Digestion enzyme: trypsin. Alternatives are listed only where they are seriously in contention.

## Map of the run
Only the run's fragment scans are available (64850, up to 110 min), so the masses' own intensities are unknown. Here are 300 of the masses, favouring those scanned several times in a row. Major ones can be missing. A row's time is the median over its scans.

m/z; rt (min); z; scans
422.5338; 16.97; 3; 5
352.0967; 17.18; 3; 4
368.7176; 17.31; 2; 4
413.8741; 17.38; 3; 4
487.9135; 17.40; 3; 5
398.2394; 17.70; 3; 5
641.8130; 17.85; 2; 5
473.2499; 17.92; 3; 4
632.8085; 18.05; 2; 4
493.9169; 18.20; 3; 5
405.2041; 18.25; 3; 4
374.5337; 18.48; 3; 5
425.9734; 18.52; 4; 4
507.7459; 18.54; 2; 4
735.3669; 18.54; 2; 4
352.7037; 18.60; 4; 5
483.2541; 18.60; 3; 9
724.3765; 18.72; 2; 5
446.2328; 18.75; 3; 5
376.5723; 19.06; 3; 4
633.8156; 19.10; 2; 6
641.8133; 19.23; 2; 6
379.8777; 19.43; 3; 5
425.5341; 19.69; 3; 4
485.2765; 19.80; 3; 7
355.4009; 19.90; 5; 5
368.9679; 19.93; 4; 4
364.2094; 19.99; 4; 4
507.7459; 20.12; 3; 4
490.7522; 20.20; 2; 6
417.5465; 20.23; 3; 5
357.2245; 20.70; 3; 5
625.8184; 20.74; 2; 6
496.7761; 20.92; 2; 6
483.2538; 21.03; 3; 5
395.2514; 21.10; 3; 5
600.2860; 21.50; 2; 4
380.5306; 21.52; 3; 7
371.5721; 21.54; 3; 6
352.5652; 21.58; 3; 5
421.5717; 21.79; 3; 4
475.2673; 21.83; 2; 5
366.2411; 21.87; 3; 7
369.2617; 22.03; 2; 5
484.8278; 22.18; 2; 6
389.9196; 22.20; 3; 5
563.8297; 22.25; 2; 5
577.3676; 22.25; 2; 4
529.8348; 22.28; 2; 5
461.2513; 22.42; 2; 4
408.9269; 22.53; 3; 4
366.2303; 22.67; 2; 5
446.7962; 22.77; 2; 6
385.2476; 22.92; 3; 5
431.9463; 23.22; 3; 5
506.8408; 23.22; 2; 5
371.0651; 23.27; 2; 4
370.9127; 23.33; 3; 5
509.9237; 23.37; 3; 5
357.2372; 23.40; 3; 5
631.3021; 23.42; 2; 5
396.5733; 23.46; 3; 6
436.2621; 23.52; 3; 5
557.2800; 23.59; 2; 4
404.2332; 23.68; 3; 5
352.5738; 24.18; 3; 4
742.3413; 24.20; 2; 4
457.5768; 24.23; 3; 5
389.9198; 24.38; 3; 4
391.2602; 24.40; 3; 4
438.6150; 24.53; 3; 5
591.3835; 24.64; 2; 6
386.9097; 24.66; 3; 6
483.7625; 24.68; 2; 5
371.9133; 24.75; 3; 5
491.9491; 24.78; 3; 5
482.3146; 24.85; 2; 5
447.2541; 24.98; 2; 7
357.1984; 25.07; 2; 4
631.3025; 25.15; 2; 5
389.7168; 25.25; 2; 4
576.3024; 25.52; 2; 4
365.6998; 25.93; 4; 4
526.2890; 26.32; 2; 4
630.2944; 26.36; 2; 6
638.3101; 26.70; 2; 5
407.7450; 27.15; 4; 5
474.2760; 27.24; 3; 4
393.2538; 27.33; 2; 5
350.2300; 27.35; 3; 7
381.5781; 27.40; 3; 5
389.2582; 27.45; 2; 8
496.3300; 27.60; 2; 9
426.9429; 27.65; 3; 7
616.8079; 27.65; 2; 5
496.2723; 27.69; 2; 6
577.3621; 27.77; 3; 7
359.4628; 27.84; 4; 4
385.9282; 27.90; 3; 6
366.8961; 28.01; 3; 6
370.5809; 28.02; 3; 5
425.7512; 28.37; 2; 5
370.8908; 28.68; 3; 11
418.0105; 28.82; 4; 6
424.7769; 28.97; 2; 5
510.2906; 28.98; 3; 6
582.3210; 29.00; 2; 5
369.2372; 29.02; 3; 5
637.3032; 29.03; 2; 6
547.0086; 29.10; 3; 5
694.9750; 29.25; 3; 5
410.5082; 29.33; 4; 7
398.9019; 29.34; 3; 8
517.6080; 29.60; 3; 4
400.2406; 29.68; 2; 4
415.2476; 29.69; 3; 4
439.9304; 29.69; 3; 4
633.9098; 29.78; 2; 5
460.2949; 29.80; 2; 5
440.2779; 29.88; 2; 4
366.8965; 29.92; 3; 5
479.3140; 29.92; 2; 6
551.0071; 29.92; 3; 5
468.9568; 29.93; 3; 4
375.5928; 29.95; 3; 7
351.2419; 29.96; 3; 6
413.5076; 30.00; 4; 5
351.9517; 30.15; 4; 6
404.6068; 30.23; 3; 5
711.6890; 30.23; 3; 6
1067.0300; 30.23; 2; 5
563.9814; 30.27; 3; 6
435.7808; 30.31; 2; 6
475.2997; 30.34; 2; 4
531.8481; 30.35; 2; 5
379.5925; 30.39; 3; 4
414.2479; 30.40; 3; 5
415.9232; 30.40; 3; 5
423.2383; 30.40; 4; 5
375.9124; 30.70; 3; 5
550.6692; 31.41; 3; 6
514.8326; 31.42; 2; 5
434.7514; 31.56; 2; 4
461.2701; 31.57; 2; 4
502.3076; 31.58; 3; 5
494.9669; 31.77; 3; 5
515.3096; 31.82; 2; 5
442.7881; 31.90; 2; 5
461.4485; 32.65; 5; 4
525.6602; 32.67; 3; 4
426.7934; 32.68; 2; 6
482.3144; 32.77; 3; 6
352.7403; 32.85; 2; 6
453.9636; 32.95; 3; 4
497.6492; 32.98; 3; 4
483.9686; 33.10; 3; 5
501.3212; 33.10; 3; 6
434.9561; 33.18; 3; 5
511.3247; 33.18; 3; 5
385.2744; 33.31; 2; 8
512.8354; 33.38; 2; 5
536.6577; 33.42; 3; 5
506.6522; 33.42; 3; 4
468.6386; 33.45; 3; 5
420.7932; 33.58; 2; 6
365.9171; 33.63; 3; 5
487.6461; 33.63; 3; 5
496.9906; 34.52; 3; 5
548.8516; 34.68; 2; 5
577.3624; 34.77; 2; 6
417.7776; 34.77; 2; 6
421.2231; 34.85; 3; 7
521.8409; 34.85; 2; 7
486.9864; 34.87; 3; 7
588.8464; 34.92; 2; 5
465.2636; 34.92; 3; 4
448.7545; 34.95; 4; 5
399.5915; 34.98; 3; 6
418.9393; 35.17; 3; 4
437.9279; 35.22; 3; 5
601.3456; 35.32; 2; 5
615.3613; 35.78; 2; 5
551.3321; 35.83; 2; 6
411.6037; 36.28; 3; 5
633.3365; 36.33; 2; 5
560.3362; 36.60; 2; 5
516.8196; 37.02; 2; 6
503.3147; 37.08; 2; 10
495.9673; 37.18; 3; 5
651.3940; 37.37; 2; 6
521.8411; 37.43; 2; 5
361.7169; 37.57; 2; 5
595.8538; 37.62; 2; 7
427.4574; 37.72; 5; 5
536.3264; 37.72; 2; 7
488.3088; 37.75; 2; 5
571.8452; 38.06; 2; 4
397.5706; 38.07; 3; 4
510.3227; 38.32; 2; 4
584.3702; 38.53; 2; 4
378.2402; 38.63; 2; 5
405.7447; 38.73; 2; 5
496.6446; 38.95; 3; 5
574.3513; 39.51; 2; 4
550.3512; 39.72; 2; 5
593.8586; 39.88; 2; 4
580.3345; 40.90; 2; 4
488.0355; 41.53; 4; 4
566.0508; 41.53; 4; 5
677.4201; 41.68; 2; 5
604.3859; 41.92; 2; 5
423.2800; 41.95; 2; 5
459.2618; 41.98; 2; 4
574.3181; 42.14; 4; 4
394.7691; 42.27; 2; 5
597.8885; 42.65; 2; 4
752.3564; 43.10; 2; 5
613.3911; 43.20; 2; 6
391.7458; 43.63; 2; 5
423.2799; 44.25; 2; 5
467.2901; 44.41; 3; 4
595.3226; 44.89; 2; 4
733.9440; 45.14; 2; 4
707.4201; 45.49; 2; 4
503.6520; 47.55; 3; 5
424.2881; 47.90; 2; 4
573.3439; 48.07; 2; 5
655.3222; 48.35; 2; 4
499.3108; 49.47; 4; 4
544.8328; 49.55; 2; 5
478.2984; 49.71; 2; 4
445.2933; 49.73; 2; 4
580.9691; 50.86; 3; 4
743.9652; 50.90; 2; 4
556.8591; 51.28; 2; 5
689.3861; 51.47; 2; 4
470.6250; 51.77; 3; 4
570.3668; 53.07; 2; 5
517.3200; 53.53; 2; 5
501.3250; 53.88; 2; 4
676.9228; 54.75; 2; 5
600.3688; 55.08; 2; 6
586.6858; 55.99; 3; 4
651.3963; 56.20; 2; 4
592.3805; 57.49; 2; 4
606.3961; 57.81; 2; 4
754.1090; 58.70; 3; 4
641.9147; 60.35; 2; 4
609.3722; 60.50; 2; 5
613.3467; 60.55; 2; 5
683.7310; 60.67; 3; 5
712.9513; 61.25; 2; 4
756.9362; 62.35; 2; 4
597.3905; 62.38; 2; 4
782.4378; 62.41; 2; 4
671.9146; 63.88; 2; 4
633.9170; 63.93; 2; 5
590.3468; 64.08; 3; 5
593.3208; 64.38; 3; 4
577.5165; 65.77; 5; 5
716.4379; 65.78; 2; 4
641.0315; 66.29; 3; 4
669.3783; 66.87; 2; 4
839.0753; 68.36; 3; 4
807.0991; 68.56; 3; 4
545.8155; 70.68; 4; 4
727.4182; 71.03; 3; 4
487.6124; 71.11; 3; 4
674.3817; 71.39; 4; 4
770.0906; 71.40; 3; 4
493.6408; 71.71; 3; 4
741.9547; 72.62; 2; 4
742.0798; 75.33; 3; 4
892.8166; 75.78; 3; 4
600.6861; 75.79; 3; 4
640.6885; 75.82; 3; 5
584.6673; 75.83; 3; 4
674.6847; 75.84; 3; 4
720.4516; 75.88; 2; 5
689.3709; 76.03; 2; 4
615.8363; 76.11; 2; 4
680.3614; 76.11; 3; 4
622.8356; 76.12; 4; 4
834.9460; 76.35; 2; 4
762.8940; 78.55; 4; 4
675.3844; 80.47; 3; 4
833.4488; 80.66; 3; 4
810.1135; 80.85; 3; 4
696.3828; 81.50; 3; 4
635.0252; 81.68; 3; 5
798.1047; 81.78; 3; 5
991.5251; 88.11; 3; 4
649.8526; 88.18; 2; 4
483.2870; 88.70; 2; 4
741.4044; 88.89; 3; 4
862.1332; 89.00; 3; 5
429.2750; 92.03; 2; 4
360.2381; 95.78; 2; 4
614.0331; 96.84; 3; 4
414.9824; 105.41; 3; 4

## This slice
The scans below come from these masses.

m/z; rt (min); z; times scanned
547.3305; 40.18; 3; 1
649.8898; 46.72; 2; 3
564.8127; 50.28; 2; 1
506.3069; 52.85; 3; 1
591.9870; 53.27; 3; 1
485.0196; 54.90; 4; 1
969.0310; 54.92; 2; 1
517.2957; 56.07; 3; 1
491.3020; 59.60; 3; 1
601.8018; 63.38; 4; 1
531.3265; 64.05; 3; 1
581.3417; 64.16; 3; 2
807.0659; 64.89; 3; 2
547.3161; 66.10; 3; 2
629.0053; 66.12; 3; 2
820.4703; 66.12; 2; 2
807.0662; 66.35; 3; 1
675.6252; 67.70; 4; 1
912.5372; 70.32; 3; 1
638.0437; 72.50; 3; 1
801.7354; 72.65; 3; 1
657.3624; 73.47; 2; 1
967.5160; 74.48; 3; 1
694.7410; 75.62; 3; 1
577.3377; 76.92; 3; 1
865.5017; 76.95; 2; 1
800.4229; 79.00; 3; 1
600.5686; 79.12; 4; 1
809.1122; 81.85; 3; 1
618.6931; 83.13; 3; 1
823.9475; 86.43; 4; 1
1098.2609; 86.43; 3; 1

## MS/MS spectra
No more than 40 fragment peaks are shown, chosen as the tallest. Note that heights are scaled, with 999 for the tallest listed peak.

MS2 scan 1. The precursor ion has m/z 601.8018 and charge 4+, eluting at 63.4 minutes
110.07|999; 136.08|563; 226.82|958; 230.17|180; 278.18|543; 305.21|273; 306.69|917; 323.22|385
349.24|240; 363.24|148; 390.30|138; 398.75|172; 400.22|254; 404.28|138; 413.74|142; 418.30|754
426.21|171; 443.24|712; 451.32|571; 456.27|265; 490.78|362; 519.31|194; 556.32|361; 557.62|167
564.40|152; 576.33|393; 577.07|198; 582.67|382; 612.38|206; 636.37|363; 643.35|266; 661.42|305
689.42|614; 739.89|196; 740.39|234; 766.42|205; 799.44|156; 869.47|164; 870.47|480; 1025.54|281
Fragment assignments: 443.24: y4; 556.32: y5 +L; 643.35: y6 +S; 418.30: b1 +(+304.21)-I; 278.18: b2^2 +H; 612.38: b3 +G; 306.69: b3^2; 363.24: b4^2 +L; 398.75: b5^2 +A; 456.27: b6^2 +D; 426.21: y4-NH3; 869.47: y8-H2O; 390.30: a1; 110.07: imm(H); 305.21: intact tag; 870.47: y8-H2O isotope
Putative peptide: (+304.21)-IHGLADC(+57.02)MQGEMISLPGNR isolated at M+1 - 0.95

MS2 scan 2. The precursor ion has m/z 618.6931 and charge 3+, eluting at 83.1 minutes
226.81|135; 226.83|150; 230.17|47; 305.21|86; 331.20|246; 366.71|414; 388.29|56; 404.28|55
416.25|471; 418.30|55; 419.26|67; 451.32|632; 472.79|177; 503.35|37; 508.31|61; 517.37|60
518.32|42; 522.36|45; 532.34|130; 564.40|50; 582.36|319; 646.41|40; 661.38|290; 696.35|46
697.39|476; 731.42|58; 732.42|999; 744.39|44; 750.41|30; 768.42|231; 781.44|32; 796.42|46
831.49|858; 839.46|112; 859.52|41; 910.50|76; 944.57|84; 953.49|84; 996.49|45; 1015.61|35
Fragment assignments: 451.32: y1 +K(+304.21); 582.36: y2 +M; 697.39: y3 +N(+0.98); 768.42: y4 +A; 839.46: y5 +A; 910.50: y6 +A; 419.26: b1 +(+304.21)-N; 532.34: b2 +I; 661.38: b3 +E; 732.42: b4 +A; 831.49: b5 +V; 944.57: b6 +L; 1015.61: b7 +A; 750.41: y4-H2O; 305.21: intact tag
Putative peptide: (+304.21)-NIEAVLAAAN(+0.98)MK(+304.21) - 0.99

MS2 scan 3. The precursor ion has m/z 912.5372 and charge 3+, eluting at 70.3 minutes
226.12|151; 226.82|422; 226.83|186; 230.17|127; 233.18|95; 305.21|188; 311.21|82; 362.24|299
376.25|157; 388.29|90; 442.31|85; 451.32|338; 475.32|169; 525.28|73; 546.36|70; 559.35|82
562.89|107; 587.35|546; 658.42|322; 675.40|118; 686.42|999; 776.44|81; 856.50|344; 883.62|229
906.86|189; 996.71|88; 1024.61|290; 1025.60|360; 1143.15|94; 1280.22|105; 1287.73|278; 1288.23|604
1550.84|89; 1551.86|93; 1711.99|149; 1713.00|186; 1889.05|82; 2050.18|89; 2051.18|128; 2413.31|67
Fragment assignments: 451.32: y1 +K(+304.21); 883.62: y2 +K(+304.21); 442.31: y2^2; 996.71: y3 +L; 562.89: y4^2 +Q; 1711.99: y9; 856.50: y9^2; 2050.18: y13; 1025.60: y13^2; 362.24: b1 +(+304.21)-G; 587.35: b3 +PQ; 686.42: b4 +V; 1024.61: b8; 1143.15: b16^2; 559.35: a3; 658.42: a4; 906.86: precursor-NH3^3; 226.12: int. PQ; 305.21: intact tag; 1713.00: y9 isotope; 2051.18: y13 isotope
Putative peptide: (+304.21)-GPQVPAGLPMTEEQLK(+304.21)K(+304.21) - 0.99

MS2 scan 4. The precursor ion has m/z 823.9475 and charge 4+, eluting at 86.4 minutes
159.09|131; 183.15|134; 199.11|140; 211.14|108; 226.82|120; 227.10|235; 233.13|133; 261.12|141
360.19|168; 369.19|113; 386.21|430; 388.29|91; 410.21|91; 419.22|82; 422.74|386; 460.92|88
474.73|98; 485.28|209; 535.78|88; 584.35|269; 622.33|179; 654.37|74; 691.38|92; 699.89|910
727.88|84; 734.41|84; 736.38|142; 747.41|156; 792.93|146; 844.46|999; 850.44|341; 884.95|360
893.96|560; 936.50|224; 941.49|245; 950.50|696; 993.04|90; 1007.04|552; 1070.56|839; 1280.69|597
Fragment assignments: 386.21: y4; 485.28: y5 +V; 584.35: y6 +V; 747.41: y7 +Y; 844.46: y8 +P; 422.74: y8^2; 1070.56: y10 +PE; 535.78: y10^2; 1280.69: y12 +PL; 622.33: b3 +(+304.21)-STE; 736.38: b4 +N; 699.89: b7^2 +TEK(+304.21); 792.93: b8^2 +W; 850.44: b9^2 +D; 893.96: b10^2 +S; 950.50: b11^2 +L; 1007.04: b12^2 +L; 369.19: y4-NH3; 691.38: b7-NH3^2; 884.95: b10-H2O^2; 941.49: b11-H2O^2; 183.15: int. LP-CO; 199.11: int. PE-CO; 211.14: int. LP; 227.10: int. PE; 233.13: int. PY-CO; 261.12: int. PY; 360.19: int. PYV; 734.41: int. K(+304.21)WD; 159.09: imm(W)
Putative peptide: (+304.21)-STENTEK(+304.21)WDSLLPLPEPYVVPGGR - 0.99

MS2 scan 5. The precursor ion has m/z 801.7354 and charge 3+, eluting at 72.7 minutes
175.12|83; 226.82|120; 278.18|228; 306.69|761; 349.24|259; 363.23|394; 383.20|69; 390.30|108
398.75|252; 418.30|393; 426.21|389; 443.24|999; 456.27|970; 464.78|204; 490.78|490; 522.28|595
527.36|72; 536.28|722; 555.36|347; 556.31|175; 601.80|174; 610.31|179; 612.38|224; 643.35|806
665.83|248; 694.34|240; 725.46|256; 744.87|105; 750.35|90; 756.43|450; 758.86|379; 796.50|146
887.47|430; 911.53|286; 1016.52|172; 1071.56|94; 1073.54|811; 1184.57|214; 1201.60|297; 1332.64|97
Fragment assignments: 175.12: y1 +R; 443.24: y4 +PGN; 556.31: y5 +L; 643.35: y6 +S; 756.43: y7 +I; 887.47: y8 +M; 1016.52: y9 +E; 1073.54: y10 +G; 1201.60: y11 +Q; 1332.64: y12 +M; 418.30: b1 +(+304.21)-I; 555.36: b2 +H; 278.18: b2^2; 612.38: b3 +G; 306.69: b3^2; 725.46: b4 +L; 363.23: b4^2; 796.50: b5 +A; 398.75: b5^2; 911.53: b6 +D; 456.27: b6^2; 1071.56: b7 +C(+57.02); 536.28: b7^2; 601.80: b8^2 +M; 665.83: b9^2 +Q; 694.34: b10^2 +G; 758.86: b11^2 +E; 426.21: y4-NH3; 750.35: b11-NH3^2; 390.30: a1; 527.36: a2
Putative peptide: (+304.21)-IHGLADC(+57.02)MQGEMISLPGNR - 0.99

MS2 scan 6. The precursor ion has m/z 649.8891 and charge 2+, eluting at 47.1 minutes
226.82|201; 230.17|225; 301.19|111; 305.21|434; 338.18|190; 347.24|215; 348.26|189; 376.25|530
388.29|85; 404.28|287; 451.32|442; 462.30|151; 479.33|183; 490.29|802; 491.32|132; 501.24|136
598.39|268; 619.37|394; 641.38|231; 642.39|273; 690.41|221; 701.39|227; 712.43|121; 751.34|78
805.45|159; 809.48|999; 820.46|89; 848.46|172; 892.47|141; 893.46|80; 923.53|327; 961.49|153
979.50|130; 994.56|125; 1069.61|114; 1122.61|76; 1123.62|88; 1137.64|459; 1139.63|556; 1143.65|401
Fragment assignments: no ion series assigned
Putative peptide: unknown

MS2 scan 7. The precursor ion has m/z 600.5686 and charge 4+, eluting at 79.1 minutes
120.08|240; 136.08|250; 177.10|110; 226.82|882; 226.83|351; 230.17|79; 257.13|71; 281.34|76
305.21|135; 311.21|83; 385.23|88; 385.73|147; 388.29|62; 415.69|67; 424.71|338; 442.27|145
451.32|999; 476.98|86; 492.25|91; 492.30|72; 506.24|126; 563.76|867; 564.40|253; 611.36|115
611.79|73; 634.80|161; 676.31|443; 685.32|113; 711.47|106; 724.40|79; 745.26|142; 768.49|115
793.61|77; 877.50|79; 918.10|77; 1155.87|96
Fragment assignments: 451.32: y1 +K(+304.21); 564.40: y2 +L; 711.47: y3 +F; 768.49: y4 +G; 442.27: b1 +(+304.21)-H; 424.71: b4^2 +QYD; 506.24: b5^2 +Y; 563.76: b6^2 +D; 634.80: b8^2 +AA; 685.32: b9^2 +T; 676.31: b9-H2O^2; 120.08: imm(F); 136.08: imm(Y); 305.21: intact tag
Putative peptide: (+304.21)-HQYDYDAATVYGFLK(+304.21) - 0.99

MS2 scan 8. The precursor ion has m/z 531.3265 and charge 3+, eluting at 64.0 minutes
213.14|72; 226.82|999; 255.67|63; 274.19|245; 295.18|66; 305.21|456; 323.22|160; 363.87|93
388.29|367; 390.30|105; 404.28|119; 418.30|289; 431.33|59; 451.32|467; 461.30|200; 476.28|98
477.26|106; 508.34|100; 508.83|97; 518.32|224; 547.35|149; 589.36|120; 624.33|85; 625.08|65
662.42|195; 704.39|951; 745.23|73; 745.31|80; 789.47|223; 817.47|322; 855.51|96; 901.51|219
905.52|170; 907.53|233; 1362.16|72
Fragment assignments: 662.42: y3 +K(+304.21)NP; 404.28: b1 +(+304.21)-V; 518.32: b2 +N; 589.36: b3 +A; 704.39: b4 +D; 817.47: b5 +L; 305.21: intact tag
Putative peptide: (+304.21)-VNADLIK(+304.21)NP - 0.99

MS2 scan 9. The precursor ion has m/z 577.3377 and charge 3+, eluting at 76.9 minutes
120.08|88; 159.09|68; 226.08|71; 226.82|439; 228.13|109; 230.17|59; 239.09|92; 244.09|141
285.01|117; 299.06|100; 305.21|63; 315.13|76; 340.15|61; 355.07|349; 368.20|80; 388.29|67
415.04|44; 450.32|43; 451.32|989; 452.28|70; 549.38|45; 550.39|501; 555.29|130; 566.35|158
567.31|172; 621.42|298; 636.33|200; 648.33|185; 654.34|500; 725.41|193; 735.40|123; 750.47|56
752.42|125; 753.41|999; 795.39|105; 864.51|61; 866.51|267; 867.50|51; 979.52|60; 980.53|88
Fragment assignments: 451.32: y1 +K(+304.21); 550.39: y2 +V; 621.42: y3 +A; 750.47: y4 +E; 864.51: y5 +N; 452.28: b1 +(+304.21)-F; 567.31: b2 +D; 654.34: b3 +S; 753.41: b4 +V; 980.53: b6 +LN; 636.33: b3-H2O; 735.40: b4-H2O; 725.41: a4; 226.08: int. NE-H2O; 228.13: int. LN; 244.09: int. NE; 315.13: int. NEA; 120.08: imm(F); 305.21: intact tag
Putative peptide: (+304.21)-FDSVLNEAVK(+304.21) - 0.99

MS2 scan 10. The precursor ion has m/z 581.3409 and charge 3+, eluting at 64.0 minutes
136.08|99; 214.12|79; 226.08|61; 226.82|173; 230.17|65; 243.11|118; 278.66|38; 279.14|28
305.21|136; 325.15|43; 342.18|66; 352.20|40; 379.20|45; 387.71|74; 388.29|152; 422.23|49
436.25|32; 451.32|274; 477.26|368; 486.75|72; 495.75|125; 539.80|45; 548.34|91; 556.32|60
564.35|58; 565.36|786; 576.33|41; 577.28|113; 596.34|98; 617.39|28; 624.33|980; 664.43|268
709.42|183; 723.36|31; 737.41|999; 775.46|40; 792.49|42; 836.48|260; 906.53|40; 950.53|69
Fragment assignments: 451.32: y1 +K(+304.21); 565.36: y2 +N; 664.43: y3 +V; 792.49: y4 +Q; 906.53: y5 +N; 477.26: b2 +(+304.21)-GD; 624.33: b3 +F; 737.41: b4 +I; 836.48: b5 +V; 950.53: b6 +N; 548.34: y2-NH3; 775.46: y4-NH3; 596.34: a3; 709.42: a4; 214.12: int. VN; 243.11: int. NQ; 342.18: int. VNQ; 305.21: intact tag
Putative peptide: (+304.21)-GDFIVNQVNK(+304.21) - 0.99

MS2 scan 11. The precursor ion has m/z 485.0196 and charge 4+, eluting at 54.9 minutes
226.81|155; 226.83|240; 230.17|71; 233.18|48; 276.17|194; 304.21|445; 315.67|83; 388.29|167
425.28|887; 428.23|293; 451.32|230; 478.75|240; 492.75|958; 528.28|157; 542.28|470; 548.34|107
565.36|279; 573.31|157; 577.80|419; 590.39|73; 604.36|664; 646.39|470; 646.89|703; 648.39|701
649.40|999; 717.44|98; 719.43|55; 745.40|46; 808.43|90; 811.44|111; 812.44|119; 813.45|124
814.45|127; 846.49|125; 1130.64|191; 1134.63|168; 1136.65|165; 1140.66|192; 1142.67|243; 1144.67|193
Fragment assignments: 451.32: y1 +K(+304.21); 565.36: y2 +N; 573.31: b2 +(+304.21)-MH; 315.67: b3^2 +G; 428.23: b5^2 +PQ; 492.75: b6^2 +E; 542.28: b7^2 +V; 577.80: b8^2 +A; 548.34: y2-NH3
Putative peptide: (+304.21)-MHGPQEVAFANK(+304.21) - 0.99

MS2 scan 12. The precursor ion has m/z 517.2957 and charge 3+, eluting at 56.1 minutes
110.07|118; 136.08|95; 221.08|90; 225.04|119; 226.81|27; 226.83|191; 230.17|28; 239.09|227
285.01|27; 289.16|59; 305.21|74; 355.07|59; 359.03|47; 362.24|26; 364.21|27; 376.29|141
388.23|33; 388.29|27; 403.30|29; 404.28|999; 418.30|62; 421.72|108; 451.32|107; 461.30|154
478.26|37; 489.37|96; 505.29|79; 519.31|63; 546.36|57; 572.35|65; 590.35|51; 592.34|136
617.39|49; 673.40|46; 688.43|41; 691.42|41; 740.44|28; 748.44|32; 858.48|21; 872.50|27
Fragment assignments: 289.16: y2 +NR; 388.23: y3 +V; 572.35: y5 +AI; 673.40: y6 +T; 362.24: b1 +(+304.21)-G; 461.30: b2 +V; 592.34: b3 +M; 691.42: b4 +V; 748.44: b5 +G; 421.72: y8-NH3^2; 305.21: intact tag
Putative peptide: (+304.21)-GVMVGQ(+0.98)TAIVNR - 0.45; else (+304.21)-GVMVGQTAIVNR isolated at M+1 - 0.45
Deamidation and a 13C precursor both add about 1 Da.

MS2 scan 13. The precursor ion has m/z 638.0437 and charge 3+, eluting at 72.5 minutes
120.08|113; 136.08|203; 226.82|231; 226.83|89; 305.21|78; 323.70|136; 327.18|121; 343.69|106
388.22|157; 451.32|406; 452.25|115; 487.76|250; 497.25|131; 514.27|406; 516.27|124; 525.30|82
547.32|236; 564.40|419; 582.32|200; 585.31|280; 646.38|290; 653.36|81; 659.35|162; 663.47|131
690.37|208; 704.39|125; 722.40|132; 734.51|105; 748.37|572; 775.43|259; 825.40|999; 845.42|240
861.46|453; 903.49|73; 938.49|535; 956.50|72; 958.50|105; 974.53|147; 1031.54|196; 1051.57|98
Fragment assignments: 451.32: y1 +K(+304.21); 564.40: y2 +L; 663.47: y3 +V; 734.51: y4 +A; 547.32: b2 +(+304.21)-NQ; 646.38: b3 +V; 775.43: b4 +E; 903.49: b5 +Q; 1031.54: b7 +AG; 120.08: imm(F); 305.21: intact tag
Putative peptide: (+304.21)-NQVEQAGFAVLK(+304.21) - 0.99
Looks chimeric with: (+304.21)-GYGAGDLILYAPQNR/3 at m/z 638.01, with 514.27: y4; 525.30: b2; 582.32: b3; 585.31: y5; 653.36: b4; 748.37: y6; 825.40: b6; 861.46: y7; 938.49: b7; 1051.57: b8

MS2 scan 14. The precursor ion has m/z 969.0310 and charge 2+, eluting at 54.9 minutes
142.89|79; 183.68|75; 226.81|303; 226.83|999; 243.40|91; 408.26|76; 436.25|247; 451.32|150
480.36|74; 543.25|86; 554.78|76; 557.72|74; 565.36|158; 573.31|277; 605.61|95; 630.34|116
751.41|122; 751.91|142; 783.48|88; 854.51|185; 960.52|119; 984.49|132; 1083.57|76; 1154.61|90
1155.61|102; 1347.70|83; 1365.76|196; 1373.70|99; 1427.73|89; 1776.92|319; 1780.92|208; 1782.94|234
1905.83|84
Same neutral mass as scan 11, at another charge and at about the same time. Shared peaks include scan 11's b2, y1 and y2.
Fragment assignments: 451.32: y1 +K(+304.21); 565.36: y2 +N; 783.48: y4 +FA; 854.51: y5 +A; 751.41: y11^2; 436.25: b1 +(+304.21)-M; 573.31: b2 +H; 630.34: b3 +G; 984.49: b6 +PQE; 1083.57: b7 +V; 1154.61: b8 +A; 1347.70: y10-NH3; 408.26: a1; 960.52: precursor-NH3^2; 751.91: y11^2 isotope; 1155.61: b8 isotope
Putative peptide: (+304.21)-MHGPQEVAFANK(+304.21) - 0.99

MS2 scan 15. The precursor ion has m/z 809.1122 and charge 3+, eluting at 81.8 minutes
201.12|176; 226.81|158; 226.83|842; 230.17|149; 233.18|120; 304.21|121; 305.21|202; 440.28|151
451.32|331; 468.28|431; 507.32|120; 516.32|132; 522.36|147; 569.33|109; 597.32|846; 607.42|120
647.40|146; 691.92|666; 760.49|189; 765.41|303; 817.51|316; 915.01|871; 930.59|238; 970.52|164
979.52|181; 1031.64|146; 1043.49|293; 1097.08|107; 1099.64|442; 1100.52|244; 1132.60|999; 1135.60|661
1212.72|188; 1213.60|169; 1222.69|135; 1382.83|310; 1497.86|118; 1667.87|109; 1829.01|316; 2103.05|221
Fragment assignments: 607.42: y2 +K(+304.21)R; 304.21: y2^2; 1099.64: y6; 1212.72: y7 +I; 1382.83: y9 +GL; 691.92: y9^2; 1497.86: y10 +D; 1829.01: y13 +PAY; 915.01: y13^2; 979.52: y14^2 +E; 468.28: b1 +(+304.21)-Y; 597.32: b2 +E; 765.41: b4 +PA; 1043.49: b6 +YD; 1100.52: b7 +G; 1213.60: b8 +L; 970.52: y14-H2O^2; 440.28: a1; 569.33: a2; 201.12: int. IS; 305.21: intact tag
Putative peptide: (+304.21)-YEPAYDGLISLYEK(+304.21)R - 0.99

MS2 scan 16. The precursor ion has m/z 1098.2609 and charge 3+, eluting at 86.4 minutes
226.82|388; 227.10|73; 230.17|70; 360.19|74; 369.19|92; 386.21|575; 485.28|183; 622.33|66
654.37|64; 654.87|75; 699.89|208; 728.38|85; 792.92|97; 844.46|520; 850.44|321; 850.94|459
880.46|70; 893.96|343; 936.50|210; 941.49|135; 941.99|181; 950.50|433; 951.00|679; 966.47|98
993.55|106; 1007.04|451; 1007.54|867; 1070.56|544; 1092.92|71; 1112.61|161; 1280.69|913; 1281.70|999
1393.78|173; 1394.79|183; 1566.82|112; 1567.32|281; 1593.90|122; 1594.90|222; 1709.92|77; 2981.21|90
The same neutral mass as scan 4, in a different charge state and at about the same time. The peaks in common include that scan's b10^2, b11^2, b12^2, y4, y5, y8, y10 and y12.
Fragment assignments: 386.21: y4; 485.28: y5 +V; 844.46: y8 +PYV; 1070.56: y10 +PE; 1280.69: y12 +PL; 1393.78: y13 +L; 1593.90: y15 +SL; 622.33: b3 +(+304.21)-STE; 966.47: b6 +NTE; 699.89: b7^2 +K(+304.21); 792.92: b8^2 +W; 850.44: b9^2 +D; 893.96: b10^2 +S; 950.50: b11^2 +L; 1007.04: b12^2 +L; 369.19: y4-NH3; 941.49: b11-H2O^2; 941.99: b11-NH3^2; 227.10: int. PE; 360.19: int. PYV; 850.94: b9^2 isotope; 951.00: b11^2 isotope; 1007.54: b12^2 isotope; 1281.70: y12 isotope; 1394.79: y13 isotope; 1594.90: y15 isotope
Putative peptide: (+304.21)-STENTEK(+304.21)WDSLLPLPEPYVVPGGR - 0.99

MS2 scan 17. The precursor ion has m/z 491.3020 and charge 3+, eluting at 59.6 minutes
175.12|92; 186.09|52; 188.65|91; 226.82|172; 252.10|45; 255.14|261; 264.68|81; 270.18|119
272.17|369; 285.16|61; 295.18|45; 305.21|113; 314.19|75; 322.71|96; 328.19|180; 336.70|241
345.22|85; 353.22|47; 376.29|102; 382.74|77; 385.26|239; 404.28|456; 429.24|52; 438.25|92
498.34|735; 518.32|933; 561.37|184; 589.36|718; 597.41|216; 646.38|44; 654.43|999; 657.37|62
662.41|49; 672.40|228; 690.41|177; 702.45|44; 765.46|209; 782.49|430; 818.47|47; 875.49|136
Fragment assignments: 175.12: y1 +R; 272.17: y2 +P; 385.26: y3 +I; 498.34: y4 +I; 597.41: y5 +V; 654.43: y6 +G; 782.49: y7 +Q; 295.18: y8^3 +T; 404.28: b1 +(+304.21)-V; 518.32: b2 +N; 589.36: b3 +A; 690.41: b4 +T; 818.47: b5 +Q; 875.49: b6 +G; 255.14: y2-NH3; 765.46: y7-NH3; 672.40: b4-H2O; 376.29: a1; 561.37: a3; 662.41: a4; 186.09: int. NA; 270.18: int. GVI; 285.16: int. QGV; 305.21: intact tag
Putative peptide: (+304.21)-VNATQGVIIPR - 0.99

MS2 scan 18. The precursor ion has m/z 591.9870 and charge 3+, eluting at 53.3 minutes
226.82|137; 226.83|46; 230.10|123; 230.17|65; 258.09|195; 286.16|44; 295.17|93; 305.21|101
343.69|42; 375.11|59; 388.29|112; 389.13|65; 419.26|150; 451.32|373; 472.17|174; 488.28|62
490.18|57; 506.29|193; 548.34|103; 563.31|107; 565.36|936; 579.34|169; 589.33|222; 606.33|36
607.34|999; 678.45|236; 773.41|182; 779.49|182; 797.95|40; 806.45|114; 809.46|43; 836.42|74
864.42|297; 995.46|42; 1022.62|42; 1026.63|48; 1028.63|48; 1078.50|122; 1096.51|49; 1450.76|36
Fragment assignments: 451.32: y1 +K(+304.21); 565.36: y2 +N; 678.45: y3 +I; 779.49: y4 +T; 419.26: b1 +(+304.21)-N; 506.29: b2 +S; 607.34: b3 +T; 864.42: b5 +PC(+57.02); 995.46: b6 +M; 1096.51: b7 +T; 548.34: y2-NH3; 488.28: b2-H2O; 589.33: b3-H2O; 1078.50: b7-H2O; 579.34: a3; 836.42: a5; 230.10: int. PC(+57.02)-CO; 258.09: int. PC(+57.02); 389.13: int. PC(+57.02)M; 490.18: int. TPC(+57.02)M; 305.21: intact tag
Putative peptide: (+304.21)-NSTPC(+57.02)MTINK(+304.21) - 0.99

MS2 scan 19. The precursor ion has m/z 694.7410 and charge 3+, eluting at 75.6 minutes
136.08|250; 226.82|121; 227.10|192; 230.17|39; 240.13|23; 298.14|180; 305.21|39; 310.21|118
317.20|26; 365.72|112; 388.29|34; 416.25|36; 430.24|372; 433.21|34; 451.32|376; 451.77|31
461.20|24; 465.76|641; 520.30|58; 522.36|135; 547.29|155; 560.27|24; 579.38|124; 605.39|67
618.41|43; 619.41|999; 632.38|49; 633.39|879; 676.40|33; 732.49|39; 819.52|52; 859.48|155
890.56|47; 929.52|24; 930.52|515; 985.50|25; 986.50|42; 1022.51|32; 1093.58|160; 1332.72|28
Fragment assignments: 451.32: y1 +K(+304.21); 522.36: y2 +A; 619.41: y3 +P; 310.21: y3^2; 732.49: y4 +L; 819.52: y5 +S; 890.56: y6 +A; 520.30: b3 +(+304.21)-ASG; 633.39: b4 +L; 859.48: b6 +PE; 930.52: b7 +A; 1093.58: b8 +Y; 1332.72: b11-H2O; 605.39: a4; 227.10: int. PE; 298.14: int. PEA; 461.20: int. PEAY; 560.27: int. PEAYV; 136.08: imm(Y); 305.21: intact tag
Putative peptide: (+304.21)-ASGLPEAYVASLPAK(+304.21) - 0.99

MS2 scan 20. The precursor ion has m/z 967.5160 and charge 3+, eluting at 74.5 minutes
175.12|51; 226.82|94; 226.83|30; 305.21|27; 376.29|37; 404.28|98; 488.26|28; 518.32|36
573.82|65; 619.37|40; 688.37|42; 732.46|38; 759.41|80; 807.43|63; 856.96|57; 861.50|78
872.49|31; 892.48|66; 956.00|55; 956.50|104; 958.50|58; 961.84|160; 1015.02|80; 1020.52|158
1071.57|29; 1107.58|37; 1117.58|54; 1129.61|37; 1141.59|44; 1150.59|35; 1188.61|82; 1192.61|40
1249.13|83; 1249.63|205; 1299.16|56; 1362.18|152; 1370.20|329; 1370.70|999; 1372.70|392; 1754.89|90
Fragment assignments: 175.12: y1 +R; 488.26: y5; 688.37: y7 +SL; 759.41: y8 +A; 872.49: y9 +I; 1117.58: y11 +MN; 1188.61: y12 +A; 1754.89: y19; 956.00: y20^2 +R; 1020.52: y21^2 +E; 1141.59: y23^2 +IE; 1249.13: y25^2 +NT; 404.28: b1 +(+304.21)-V; 518.32: b2 +N; 619.37: b3 +T; 732.46: b4 +I; 861.50: b5 +E; 573.82: b7^2 +ER; 807.43: b13^2; 856.96: b14^2 +V; 892.48: b15^2 +A; 1015.02: b17^2 +MN; 1071.57: b18^2 +I; 1150.59: b20^2 +AS; 1129.61: b7-NH3; 376.29: a1; 961.84: precursor-NH3^3; 305.21: intact tag; 956.50: y20^2 isotope; 1249.63: y25^2 isotope
Putative peptide: (+304.21)-VNTIEERPGGAANVAMNIASLGANAR - 0.99

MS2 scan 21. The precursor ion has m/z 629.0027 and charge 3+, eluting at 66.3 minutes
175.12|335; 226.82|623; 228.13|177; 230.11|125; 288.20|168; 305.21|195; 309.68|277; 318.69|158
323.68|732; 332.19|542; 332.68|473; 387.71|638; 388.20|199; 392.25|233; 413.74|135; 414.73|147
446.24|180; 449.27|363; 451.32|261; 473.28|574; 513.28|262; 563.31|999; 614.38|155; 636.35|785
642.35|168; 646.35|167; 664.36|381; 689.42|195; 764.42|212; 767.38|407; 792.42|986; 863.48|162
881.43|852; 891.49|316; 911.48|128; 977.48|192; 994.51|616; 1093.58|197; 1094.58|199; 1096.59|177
Fragment assignments: 175.12: y1 +R; 473.28: y5; 636.35: y6 +Y; 767.38: y7 +M; 881.43: y8 +N; 994.51: y9 +L; 1093.58: y10 +V; 392.25: b1 +(+304.21)-S; 449.27: b2 +G; 563.31: b3 +N; 664.36: b4 +T; 792.42: b5 +Q; 891.49: b6 +V; 977.48: y9-NH3; 646.35: b4-H2O; 764.42: a5; 228.13: int. QV; 230.11: int. TQ; 305.21: intact tag; 1094.58: y10 isotope
Putative peptide: (+304.21)-SGNTQVLNMYGGLAR - 0.99

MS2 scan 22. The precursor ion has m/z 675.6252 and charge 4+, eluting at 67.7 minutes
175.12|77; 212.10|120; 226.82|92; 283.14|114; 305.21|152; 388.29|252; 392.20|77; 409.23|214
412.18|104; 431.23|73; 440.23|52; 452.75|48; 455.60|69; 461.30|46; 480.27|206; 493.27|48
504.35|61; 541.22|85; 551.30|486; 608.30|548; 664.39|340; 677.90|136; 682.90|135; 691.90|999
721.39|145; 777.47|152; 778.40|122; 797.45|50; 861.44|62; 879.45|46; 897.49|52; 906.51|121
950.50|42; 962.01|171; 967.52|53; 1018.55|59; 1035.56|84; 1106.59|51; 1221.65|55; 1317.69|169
Fragment assignments: 175.12: y1 +R; 409.23: y3 +PH; 480.27: y4 +A; 551.30: y5 +A; 664.39: y6 +L; 777.47: y7 +L; 906.51: y8 +E; 1035.56: y9 +E; 1106.59: y10 +A; 1317.69: y12 +PN; 493.27: b2 +(+304.21)-GM; 608.30: b3 +D; 721.39: b4 +I; 778.40: b5 +G; 879.45: b6 +T; 950.50: b7 +A; 691.90: b8^2 +K(+304.21); 797.45: b10^2 +PN; 897.49: b12^2 +AE; 962.01: b13^2 +E; 1018.55: b14^2 +L; 392.20: y3-NH3; 861.44: b6-H2O; 682.90: b8-H2O^2; 212.10: int. PN; 283.14: int. PNA; 412.18: int. PNAE; 504.35: int. AK(+304.21); 541.22: int. PNAEE; 305.21: intact tag
Putative peptide: (+304.21)-GMDIGTAK(+304.21)PNAEELLAAPHR - 0.99

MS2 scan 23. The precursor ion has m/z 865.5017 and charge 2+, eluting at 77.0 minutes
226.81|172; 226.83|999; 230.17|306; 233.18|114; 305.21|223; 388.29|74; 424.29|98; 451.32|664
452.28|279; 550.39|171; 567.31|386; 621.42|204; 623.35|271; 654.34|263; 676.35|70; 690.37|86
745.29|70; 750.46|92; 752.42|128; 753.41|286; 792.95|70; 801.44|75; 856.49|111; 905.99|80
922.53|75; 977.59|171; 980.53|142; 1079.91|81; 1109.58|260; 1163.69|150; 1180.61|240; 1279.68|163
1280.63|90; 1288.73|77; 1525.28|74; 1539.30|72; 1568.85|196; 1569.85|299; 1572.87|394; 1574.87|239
Same neutral mass as scan 9, at another charge and at about the same time. Recurring here: scan 9's b2, b3, b4, b6, y1, y2, y3 and y4.
Fragment assignments: 451.32: y1 +K(+304.21); 550.39: y2 +V; 621.42: y3 +A; 750.46: y4 +E; 977.59: y6 +LN; 1163.69: y8 +SV; 452.28: b1 +(+304.21)-F; 567.31: b2 +D; 654.34: b3 +S; 753.41: b4 +V; 980.53: b6 +LN; 1109.58: b7 +E; 1180.61: b8 +A; 1279.68: b9 +V; 424.29: a1; 856.49: precursor-H2O^2; 305.21: intact tag
Putative peptide: (+304.21)-FDSVLNEAVK(+304.21) - 0.99

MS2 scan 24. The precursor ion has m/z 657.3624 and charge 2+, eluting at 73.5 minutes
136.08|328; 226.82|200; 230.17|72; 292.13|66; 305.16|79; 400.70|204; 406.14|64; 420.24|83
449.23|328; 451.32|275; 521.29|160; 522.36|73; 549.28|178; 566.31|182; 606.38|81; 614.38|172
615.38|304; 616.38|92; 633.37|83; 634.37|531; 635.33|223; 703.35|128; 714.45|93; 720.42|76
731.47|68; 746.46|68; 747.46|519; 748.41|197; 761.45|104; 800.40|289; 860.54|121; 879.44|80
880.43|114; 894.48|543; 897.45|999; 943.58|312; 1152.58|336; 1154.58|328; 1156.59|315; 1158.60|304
Fragment assignments: 566.31: y4; 894.48: y7 +SQI; 420.24: b1 +(+304.21)-D; 635.33: b3 +SQ; 748.41: b4 +I; 305.16: y2-NH3; 549.28: y4-NH3; 720.42: a4
Putative peptide: (+304.21)-DSQIPFFR - 0.40
Looks chimeric with: (+304.21)-ESILLTIPPGSQAGQR/3 at m/z 657.71, with 521.29: b2; 634.37: b3; 703.35: y7; 747.46: b4; 800.40: y8; 860.54: b5; 897.45: y9

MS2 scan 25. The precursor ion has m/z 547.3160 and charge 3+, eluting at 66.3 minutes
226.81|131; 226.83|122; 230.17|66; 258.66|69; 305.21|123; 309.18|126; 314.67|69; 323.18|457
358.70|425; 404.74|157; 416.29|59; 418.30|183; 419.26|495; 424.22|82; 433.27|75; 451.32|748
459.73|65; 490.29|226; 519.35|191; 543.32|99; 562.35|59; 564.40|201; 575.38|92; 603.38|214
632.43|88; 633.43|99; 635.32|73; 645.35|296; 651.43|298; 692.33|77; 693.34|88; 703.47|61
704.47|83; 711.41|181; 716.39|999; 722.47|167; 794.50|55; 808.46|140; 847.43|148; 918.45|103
Fragment assignments: 451.32: y1 +K(+304.21); 564.40: y2 +L; 651.43: y3 +S; 722.47: y4 +A; 419.26: b1 +(+304.21)-N; 645.35: b3 +PE; 716.39: b4 +A; 847.43: b5 +M; 704.47: y4-H2O; 305.21: intact tag
Putative peptide: (+304.21)-NPEAMAASLK(+304.21) - 0.99
Looks chimeric with: (+304.21)-QGIPMPPAPGITR/3 at m/z 546.98, with 490.29: b2; 543.32: y5; 603.38: b3; 711.41: y7; 808.46: y8

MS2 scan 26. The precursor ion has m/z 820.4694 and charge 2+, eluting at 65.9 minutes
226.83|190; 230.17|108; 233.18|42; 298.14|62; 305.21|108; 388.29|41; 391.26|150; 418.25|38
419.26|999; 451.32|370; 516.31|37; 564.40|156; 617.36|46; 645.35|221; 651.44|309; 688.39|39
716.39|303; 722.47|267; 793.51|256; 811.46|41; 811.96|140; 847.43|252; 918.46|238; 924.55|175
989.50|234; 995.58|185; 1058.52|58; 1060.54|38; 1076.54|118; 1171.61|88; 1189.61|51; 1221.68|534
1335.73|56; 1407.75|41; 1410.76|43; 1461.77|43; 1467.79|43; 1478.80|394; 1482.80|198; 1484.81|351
The same neutral mass as scan 25, at another charge and at about the same time. Shared peaks include scan 25's b1, b3, b4, b5, y1, y2, y3 and y4.
Fragment assignments: 451.32: y1 +K(+304.21); 564.40: y2 +L; 651.44: y3 +S; 722.47: y4 +A; 793.51: y5 +A; 924.55: y6 +M; 995.58: y7 +A; 1221.68: y9 +PE; 419.26: b1 +(+304.21)-N; 516.31: b2 +P; 645.35: b3 +E; 716.39: b4 +A; 847.43: b5 +M; 918.46: b6 +A; 989.50: b7 +A; 1076.54: b8 +S; 1189.61: b9 +L; 1058.52: b8-H2O; 1171.61: b9-H2O; 391.26: a1; 617.36: a3; 688.39: a4; 811.46: precursor-H2O^2; 811.96: precursor-NH3^2; 298.14: int. PEA; 305.21: intact tag
Putative peptide: (+304.21)-NPEAMAASLK(+304.21) - 0.99

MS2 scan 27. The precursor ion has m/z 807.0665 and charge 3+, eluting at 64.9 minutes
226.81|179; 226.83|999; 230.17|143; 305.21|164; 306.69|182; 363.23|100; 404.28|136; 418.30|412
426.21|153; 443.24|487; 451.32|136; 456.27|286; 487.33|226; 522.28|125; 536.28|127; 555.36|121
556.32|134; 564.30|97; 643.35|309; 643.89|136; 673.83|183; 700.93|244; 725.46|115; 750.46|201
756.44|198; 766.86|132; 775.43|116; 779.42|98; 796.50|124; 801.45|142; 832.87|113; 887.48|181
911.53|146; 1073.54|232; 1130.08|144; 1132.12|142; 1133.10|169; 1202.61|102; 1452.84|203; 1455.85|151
Against scan 5, this peptide measures about 15.99 Da heavier. Shared peaks include scan 5's b6^2, b7^2, y4, y5, y6, y7, y8 and y10. Moved by the same mass, divided by the ion's charge: scan 5's b9^2 to 673.83, b11^2 to 766.86.
Fragment assignments: 443.24: y4; 556.32: y5 +L; 643.35: y6 +S; 756.44: y7 +I; 887.48: y8 +M; 1073.54: y10 +GE; 418.30: b1 +(+304.21)-I; 555.36: b2 +H; 306.69: b3^2 +G; 725.46: b4 +L; 363.23: b4^2; 796.50: b5 +A; 911.53: b6 +D; 456.27: b6^2; 536.28: b7^2 +C(+57.02); 673.83: b9^2 +M(+15.99)Q; 766.86: b11^2 +GE; 426.21: y4-NH3; 305.21: intact tag
Putative peptide: (+304.21)-IHGLADC(+57.02)M(+15.99)QGEMISLPGNR - 0.99

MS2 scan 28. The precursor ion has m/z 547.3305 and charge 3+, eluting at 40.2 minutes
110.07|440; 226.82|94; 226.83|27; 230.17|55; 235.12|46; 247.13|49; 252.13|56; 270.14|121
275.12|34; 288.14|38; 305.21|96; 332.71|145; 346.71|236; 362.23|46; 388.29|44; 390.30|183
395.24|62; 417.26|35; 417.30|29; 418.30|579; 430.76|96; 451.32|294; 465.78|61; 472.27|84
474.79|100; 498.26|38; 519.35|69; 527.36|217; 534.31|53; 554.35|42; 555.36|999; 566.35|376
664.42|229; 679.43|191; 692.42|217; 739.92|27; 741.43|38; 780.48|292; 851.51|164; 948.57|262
Fragment assignments: 451.32: y1 +K(+304.21); 566.35: y2 +D; 679.43: y3 +L; 780.48: y4 +T; 851.51: y5 +A; 948.57: y6 +P; 474.79: y6^2; 418.30: b1 +(+304.21)-I; 555.36: b2 +H; 692.42: b3 +H; 346.71: b3^2; 395.24: b4^2 +P; 430.76: b5^2 +A; 417.26: y5-H2O^2; 465.78: y6-H2O^2; 534.31: y7-H2O^2; 472.27: b6-H2O^2; 390.30: a1; 527.36: a2; 664.42: a3; 235.12: int. HP; 247.13: int. HH-CO; 252.13: int. PAT-H2O; 270.14: int. PAT; 275.12: int. HH; 498.26: int. PATLD; 110.07: imm(H); 305.21: intact tag
Putative peptide: (+304.21)-IHHPATLDK(+304.21) - 0.99

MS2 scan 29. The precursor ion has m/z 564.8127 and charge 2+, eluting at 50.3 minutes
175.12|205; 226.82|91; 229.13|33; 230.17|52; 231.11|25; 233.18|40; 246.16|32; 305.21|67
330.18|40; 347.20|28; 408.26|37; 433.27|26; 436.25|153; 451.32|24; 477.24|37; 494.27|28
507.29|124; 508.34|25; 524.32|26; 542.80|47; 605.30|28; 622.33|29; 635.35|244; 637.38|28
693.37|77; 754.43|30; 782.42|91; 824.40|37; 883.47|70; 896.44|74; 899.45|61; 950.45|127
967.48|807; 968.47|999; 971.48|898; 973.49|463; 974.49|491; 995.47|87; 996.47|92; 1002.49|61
Fragment assignments: 175.12: y1 +R; 246.16: y2 +A; 347.20: y3 +T; 494.27: y4 +F; 622.33: y5 +Q; 693.37: y6 +A; 436.25: b1 +(+304.21)-M; 507.29: b2 +A; 635.35: b3 +Q; 782.42: b4 +F; 883.47: b5 +T; 229.13: y2-NH3; 330.18: y3-NH3; 477.24: y4-NH3; 605.30: y5-NH3; 408.26: a1; 754.43: a4; 305.21: intact tag
Putative peptide: (+304.21)-MAQFTAR - 0.99

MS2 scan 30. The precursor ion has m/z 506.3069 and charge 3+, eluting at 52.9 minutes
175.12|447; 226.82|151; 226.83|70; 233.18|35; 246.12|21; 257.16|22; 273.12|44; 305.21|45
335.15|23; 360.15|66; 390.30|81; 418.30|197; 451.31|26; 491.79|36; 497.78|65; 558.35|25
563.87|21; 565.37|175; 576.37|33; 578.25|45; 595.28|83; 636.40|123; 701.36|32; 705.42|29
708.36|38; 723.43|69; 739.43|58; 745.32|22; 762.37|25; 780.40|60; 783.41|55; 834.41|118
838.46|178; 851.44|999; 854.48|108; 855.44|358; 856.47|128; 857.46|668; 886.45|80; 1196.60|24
Fragment assignments: no ion series assigned
Putative peptide: no confident match

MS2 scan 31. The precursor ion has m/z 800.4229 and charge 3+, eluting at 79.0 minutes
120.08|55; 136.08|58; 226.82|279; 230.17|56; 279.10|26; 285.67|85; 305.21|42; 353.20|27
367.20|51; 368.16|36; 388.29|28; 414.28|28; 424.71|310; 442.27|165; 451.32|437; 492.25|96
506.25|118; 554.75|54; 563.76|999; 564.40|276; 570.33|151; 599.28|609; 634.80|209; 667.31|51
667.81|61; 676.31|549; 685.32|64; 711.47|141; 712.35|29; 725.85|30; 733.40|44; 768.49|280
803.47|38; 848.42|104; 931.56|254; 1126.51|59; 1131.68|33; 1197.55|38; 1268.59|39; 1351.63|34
The same neutral mass as scan 7, at another charge and at about the same time. The peaks in common include that scan's b5^2, b6^2, b8^2, b9^2, y1, y2, y3 and y4.
Fragment assignments: 451.32: y1 +K(+304.21); 564.40: y2 +L; 711.47: y3 +F; 768.49: y4 +G; 931.56: y5 +Y; 1131.68: y7 +TV; 442.27: b1 +(+304.21)-H; 570.33: b2 +Q; 285.67: b2^2; 733.40: b3 +Y; 367.20: b3^2; 848.42: b4 +D; 424.71: b4^2; 506.25: b5^2 +Y; 1126.51: b6 +D; 563.76: b6^2; 1197.55: b7 +A; 599.28: b7^2; 1268.59: b8 +A; 634.80: b8^2; 685.32: b9^2 +T; 554.75: b6-H2O^2; 1351.63: b9-H2O; 676.31: b9-H2O^2; 725.85: b10-H2O^2; 414.28: a1; 279.10: int. YD; 368.16: int. YGF; 120.08: imm(F); 136.08: imm(Y); 305.21: intact tag
Putative peptide: (+304.21)-HQYDYDAATVYGFLK(+304.21) - 0.99

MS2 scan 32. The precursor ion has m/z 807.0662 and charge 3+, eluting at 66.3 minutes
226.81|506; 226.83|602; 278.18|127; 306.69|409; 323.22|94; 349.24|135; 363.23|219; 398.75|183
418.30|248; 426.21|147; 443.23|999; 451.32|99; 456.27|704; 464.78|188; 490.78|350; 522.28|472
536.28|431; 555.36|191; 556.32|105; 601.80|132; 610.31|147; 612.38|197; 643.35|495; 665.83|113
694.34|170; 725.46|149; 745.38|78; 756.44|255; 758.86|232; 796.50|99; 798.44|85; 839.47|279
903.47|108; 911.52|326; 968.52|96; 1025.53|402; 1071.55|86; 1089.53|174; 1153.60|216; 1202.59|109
Same precursor as scan 27. A modification may sit on another residue here, which would move the fragments between the two sites. Shared peaks include that scan's b5, b6, b6^2, b7^2, y4, y5, y6 and y7.
Fragment assignments: 443.23: y4; 556.32: y5 +L; 643.35: y6 +S; 756.44: y7 +I; 903.47: y8 +M(+15.99); 1089.53: y10 +GE; 418.30: b1 +(+304.21)-I; 555.36: b2 +H; 278.18: b2^2; 612.38: b3 +G; 306.69: b3^2; 725.46: b4 +L; 363.23: b4^2; 796.50: b5 +A; 398.75: b5^2; 911.52: b6 +D; 456.27: b6^2; 1071.55: b7 +C(+57.02); 536.28: b7^2; 1202.59: b8 +M; 601.80: b8^2; 665.83: b9^2 +Q; 694.34: b10^2 +G; 758.86: b11^2 +E; 426.21: y4-NH3; 839.47: y8-CH4SO; 968.52: y9-CH4SO; 1025.53: y10-CH4SO; 1153.60: y11-CH4SO
Putative peptide: (+304.21)-IHGLADC(+57.02)MQGEM(+15.99)ISLPGNR - 0.99

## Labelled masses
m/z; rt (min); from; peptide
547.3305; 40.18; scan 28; (+304.21)-IHHPATLDK(+304.21)
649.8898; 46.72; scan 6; unknown
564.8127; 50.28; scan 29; (+304.21)-MAQFTAR
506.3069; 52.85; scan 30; unknown
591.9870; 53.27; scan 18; (+304.21)-NSTPC(+57.02)MTINK(+304.21)
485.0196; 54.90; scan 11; (+304.21)-MHGPQEVAFANK(+304.21)
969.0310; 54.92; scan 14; (+304.21)-MHGPQEVAFANK(+304.21)
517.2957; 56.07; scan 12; (+304.21)-GVMVGQ(+0.98)TAIVNR (uncertain)
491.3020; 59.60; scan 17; (+304.21)-VNATQGVIIPR
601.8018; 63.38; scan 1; (+304.21)-IHGLADC(+57.02)MQGEMISLPGNR isolated at M+1
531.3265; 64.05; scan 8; (+304.21)-VNADLIK(+304.21)NP
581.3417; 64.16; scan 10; (+304.21)-GDFIVNQVNK(+304.21)
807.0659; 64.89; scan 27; (+304.21)-IHGLADC(+57.02)M(+15.99)QGEMISLPGNR
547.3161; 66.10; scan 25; (+304.21)-NPEAMAASLK(+304.21)
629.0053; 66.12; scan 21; (+304.21)-SGNTQVLNMYGGLAR
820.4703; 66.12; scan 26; (+304.21)-NPEAMAASLK(+304.21)
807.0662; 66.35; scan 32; (+304.21)-IHGLADC(+57.02)MQGEM(+15.99)ISLPGNR
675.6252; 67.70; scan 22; (+304.21)-GMDIGTAK(+304.21)PNAEELLAAPHR
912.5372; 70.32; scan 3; (+304.21)-GPQVPAGLPMTEEQLK(+304.21)K(+304.21)
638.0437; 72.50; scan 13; (+304.21)-NQVEQAGFAVLK(+304.21)
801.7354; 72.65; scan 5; (+304.21)-IHGLADC(+57.02)MQGEMISLPGNR
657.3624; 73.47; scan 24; (+304.21)-DSQIPFFR (only a guess)
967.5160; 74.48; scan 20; (+304.21)-VNTIEERPGGAANVAMNIASLGANAR
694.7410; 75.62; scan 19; (+304.21)-ASGLPEAYVASLPAK(+304.21)
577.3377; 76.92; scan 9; (+304.21)-FDSVLNEAVK(+304.21)
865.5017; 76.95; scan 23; (+304.21)-FDSVLNEAVK(+304.21)
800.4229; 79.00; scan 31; (+304.21)-HQYDYDAATVYGFLK(+304.21)
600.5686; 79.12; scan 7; (+304.21)-HQYDYDAATVYGFLK(+304.21)
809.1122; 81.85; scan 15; (+304.21)-YEPAYDGLISLYEK(+304.21)R
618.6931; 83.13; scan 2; (+304.21)-NIEAVLAAAN(+0.98)MK(+304.21)
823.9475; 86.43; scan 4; (+304.21)-STENTEK(+304.21)WDSLLPLPEPYVVPGGR
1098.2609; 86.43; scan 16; (+304.21)-STENTEK(+304.21)WDSLLPLPEPYVVPGGR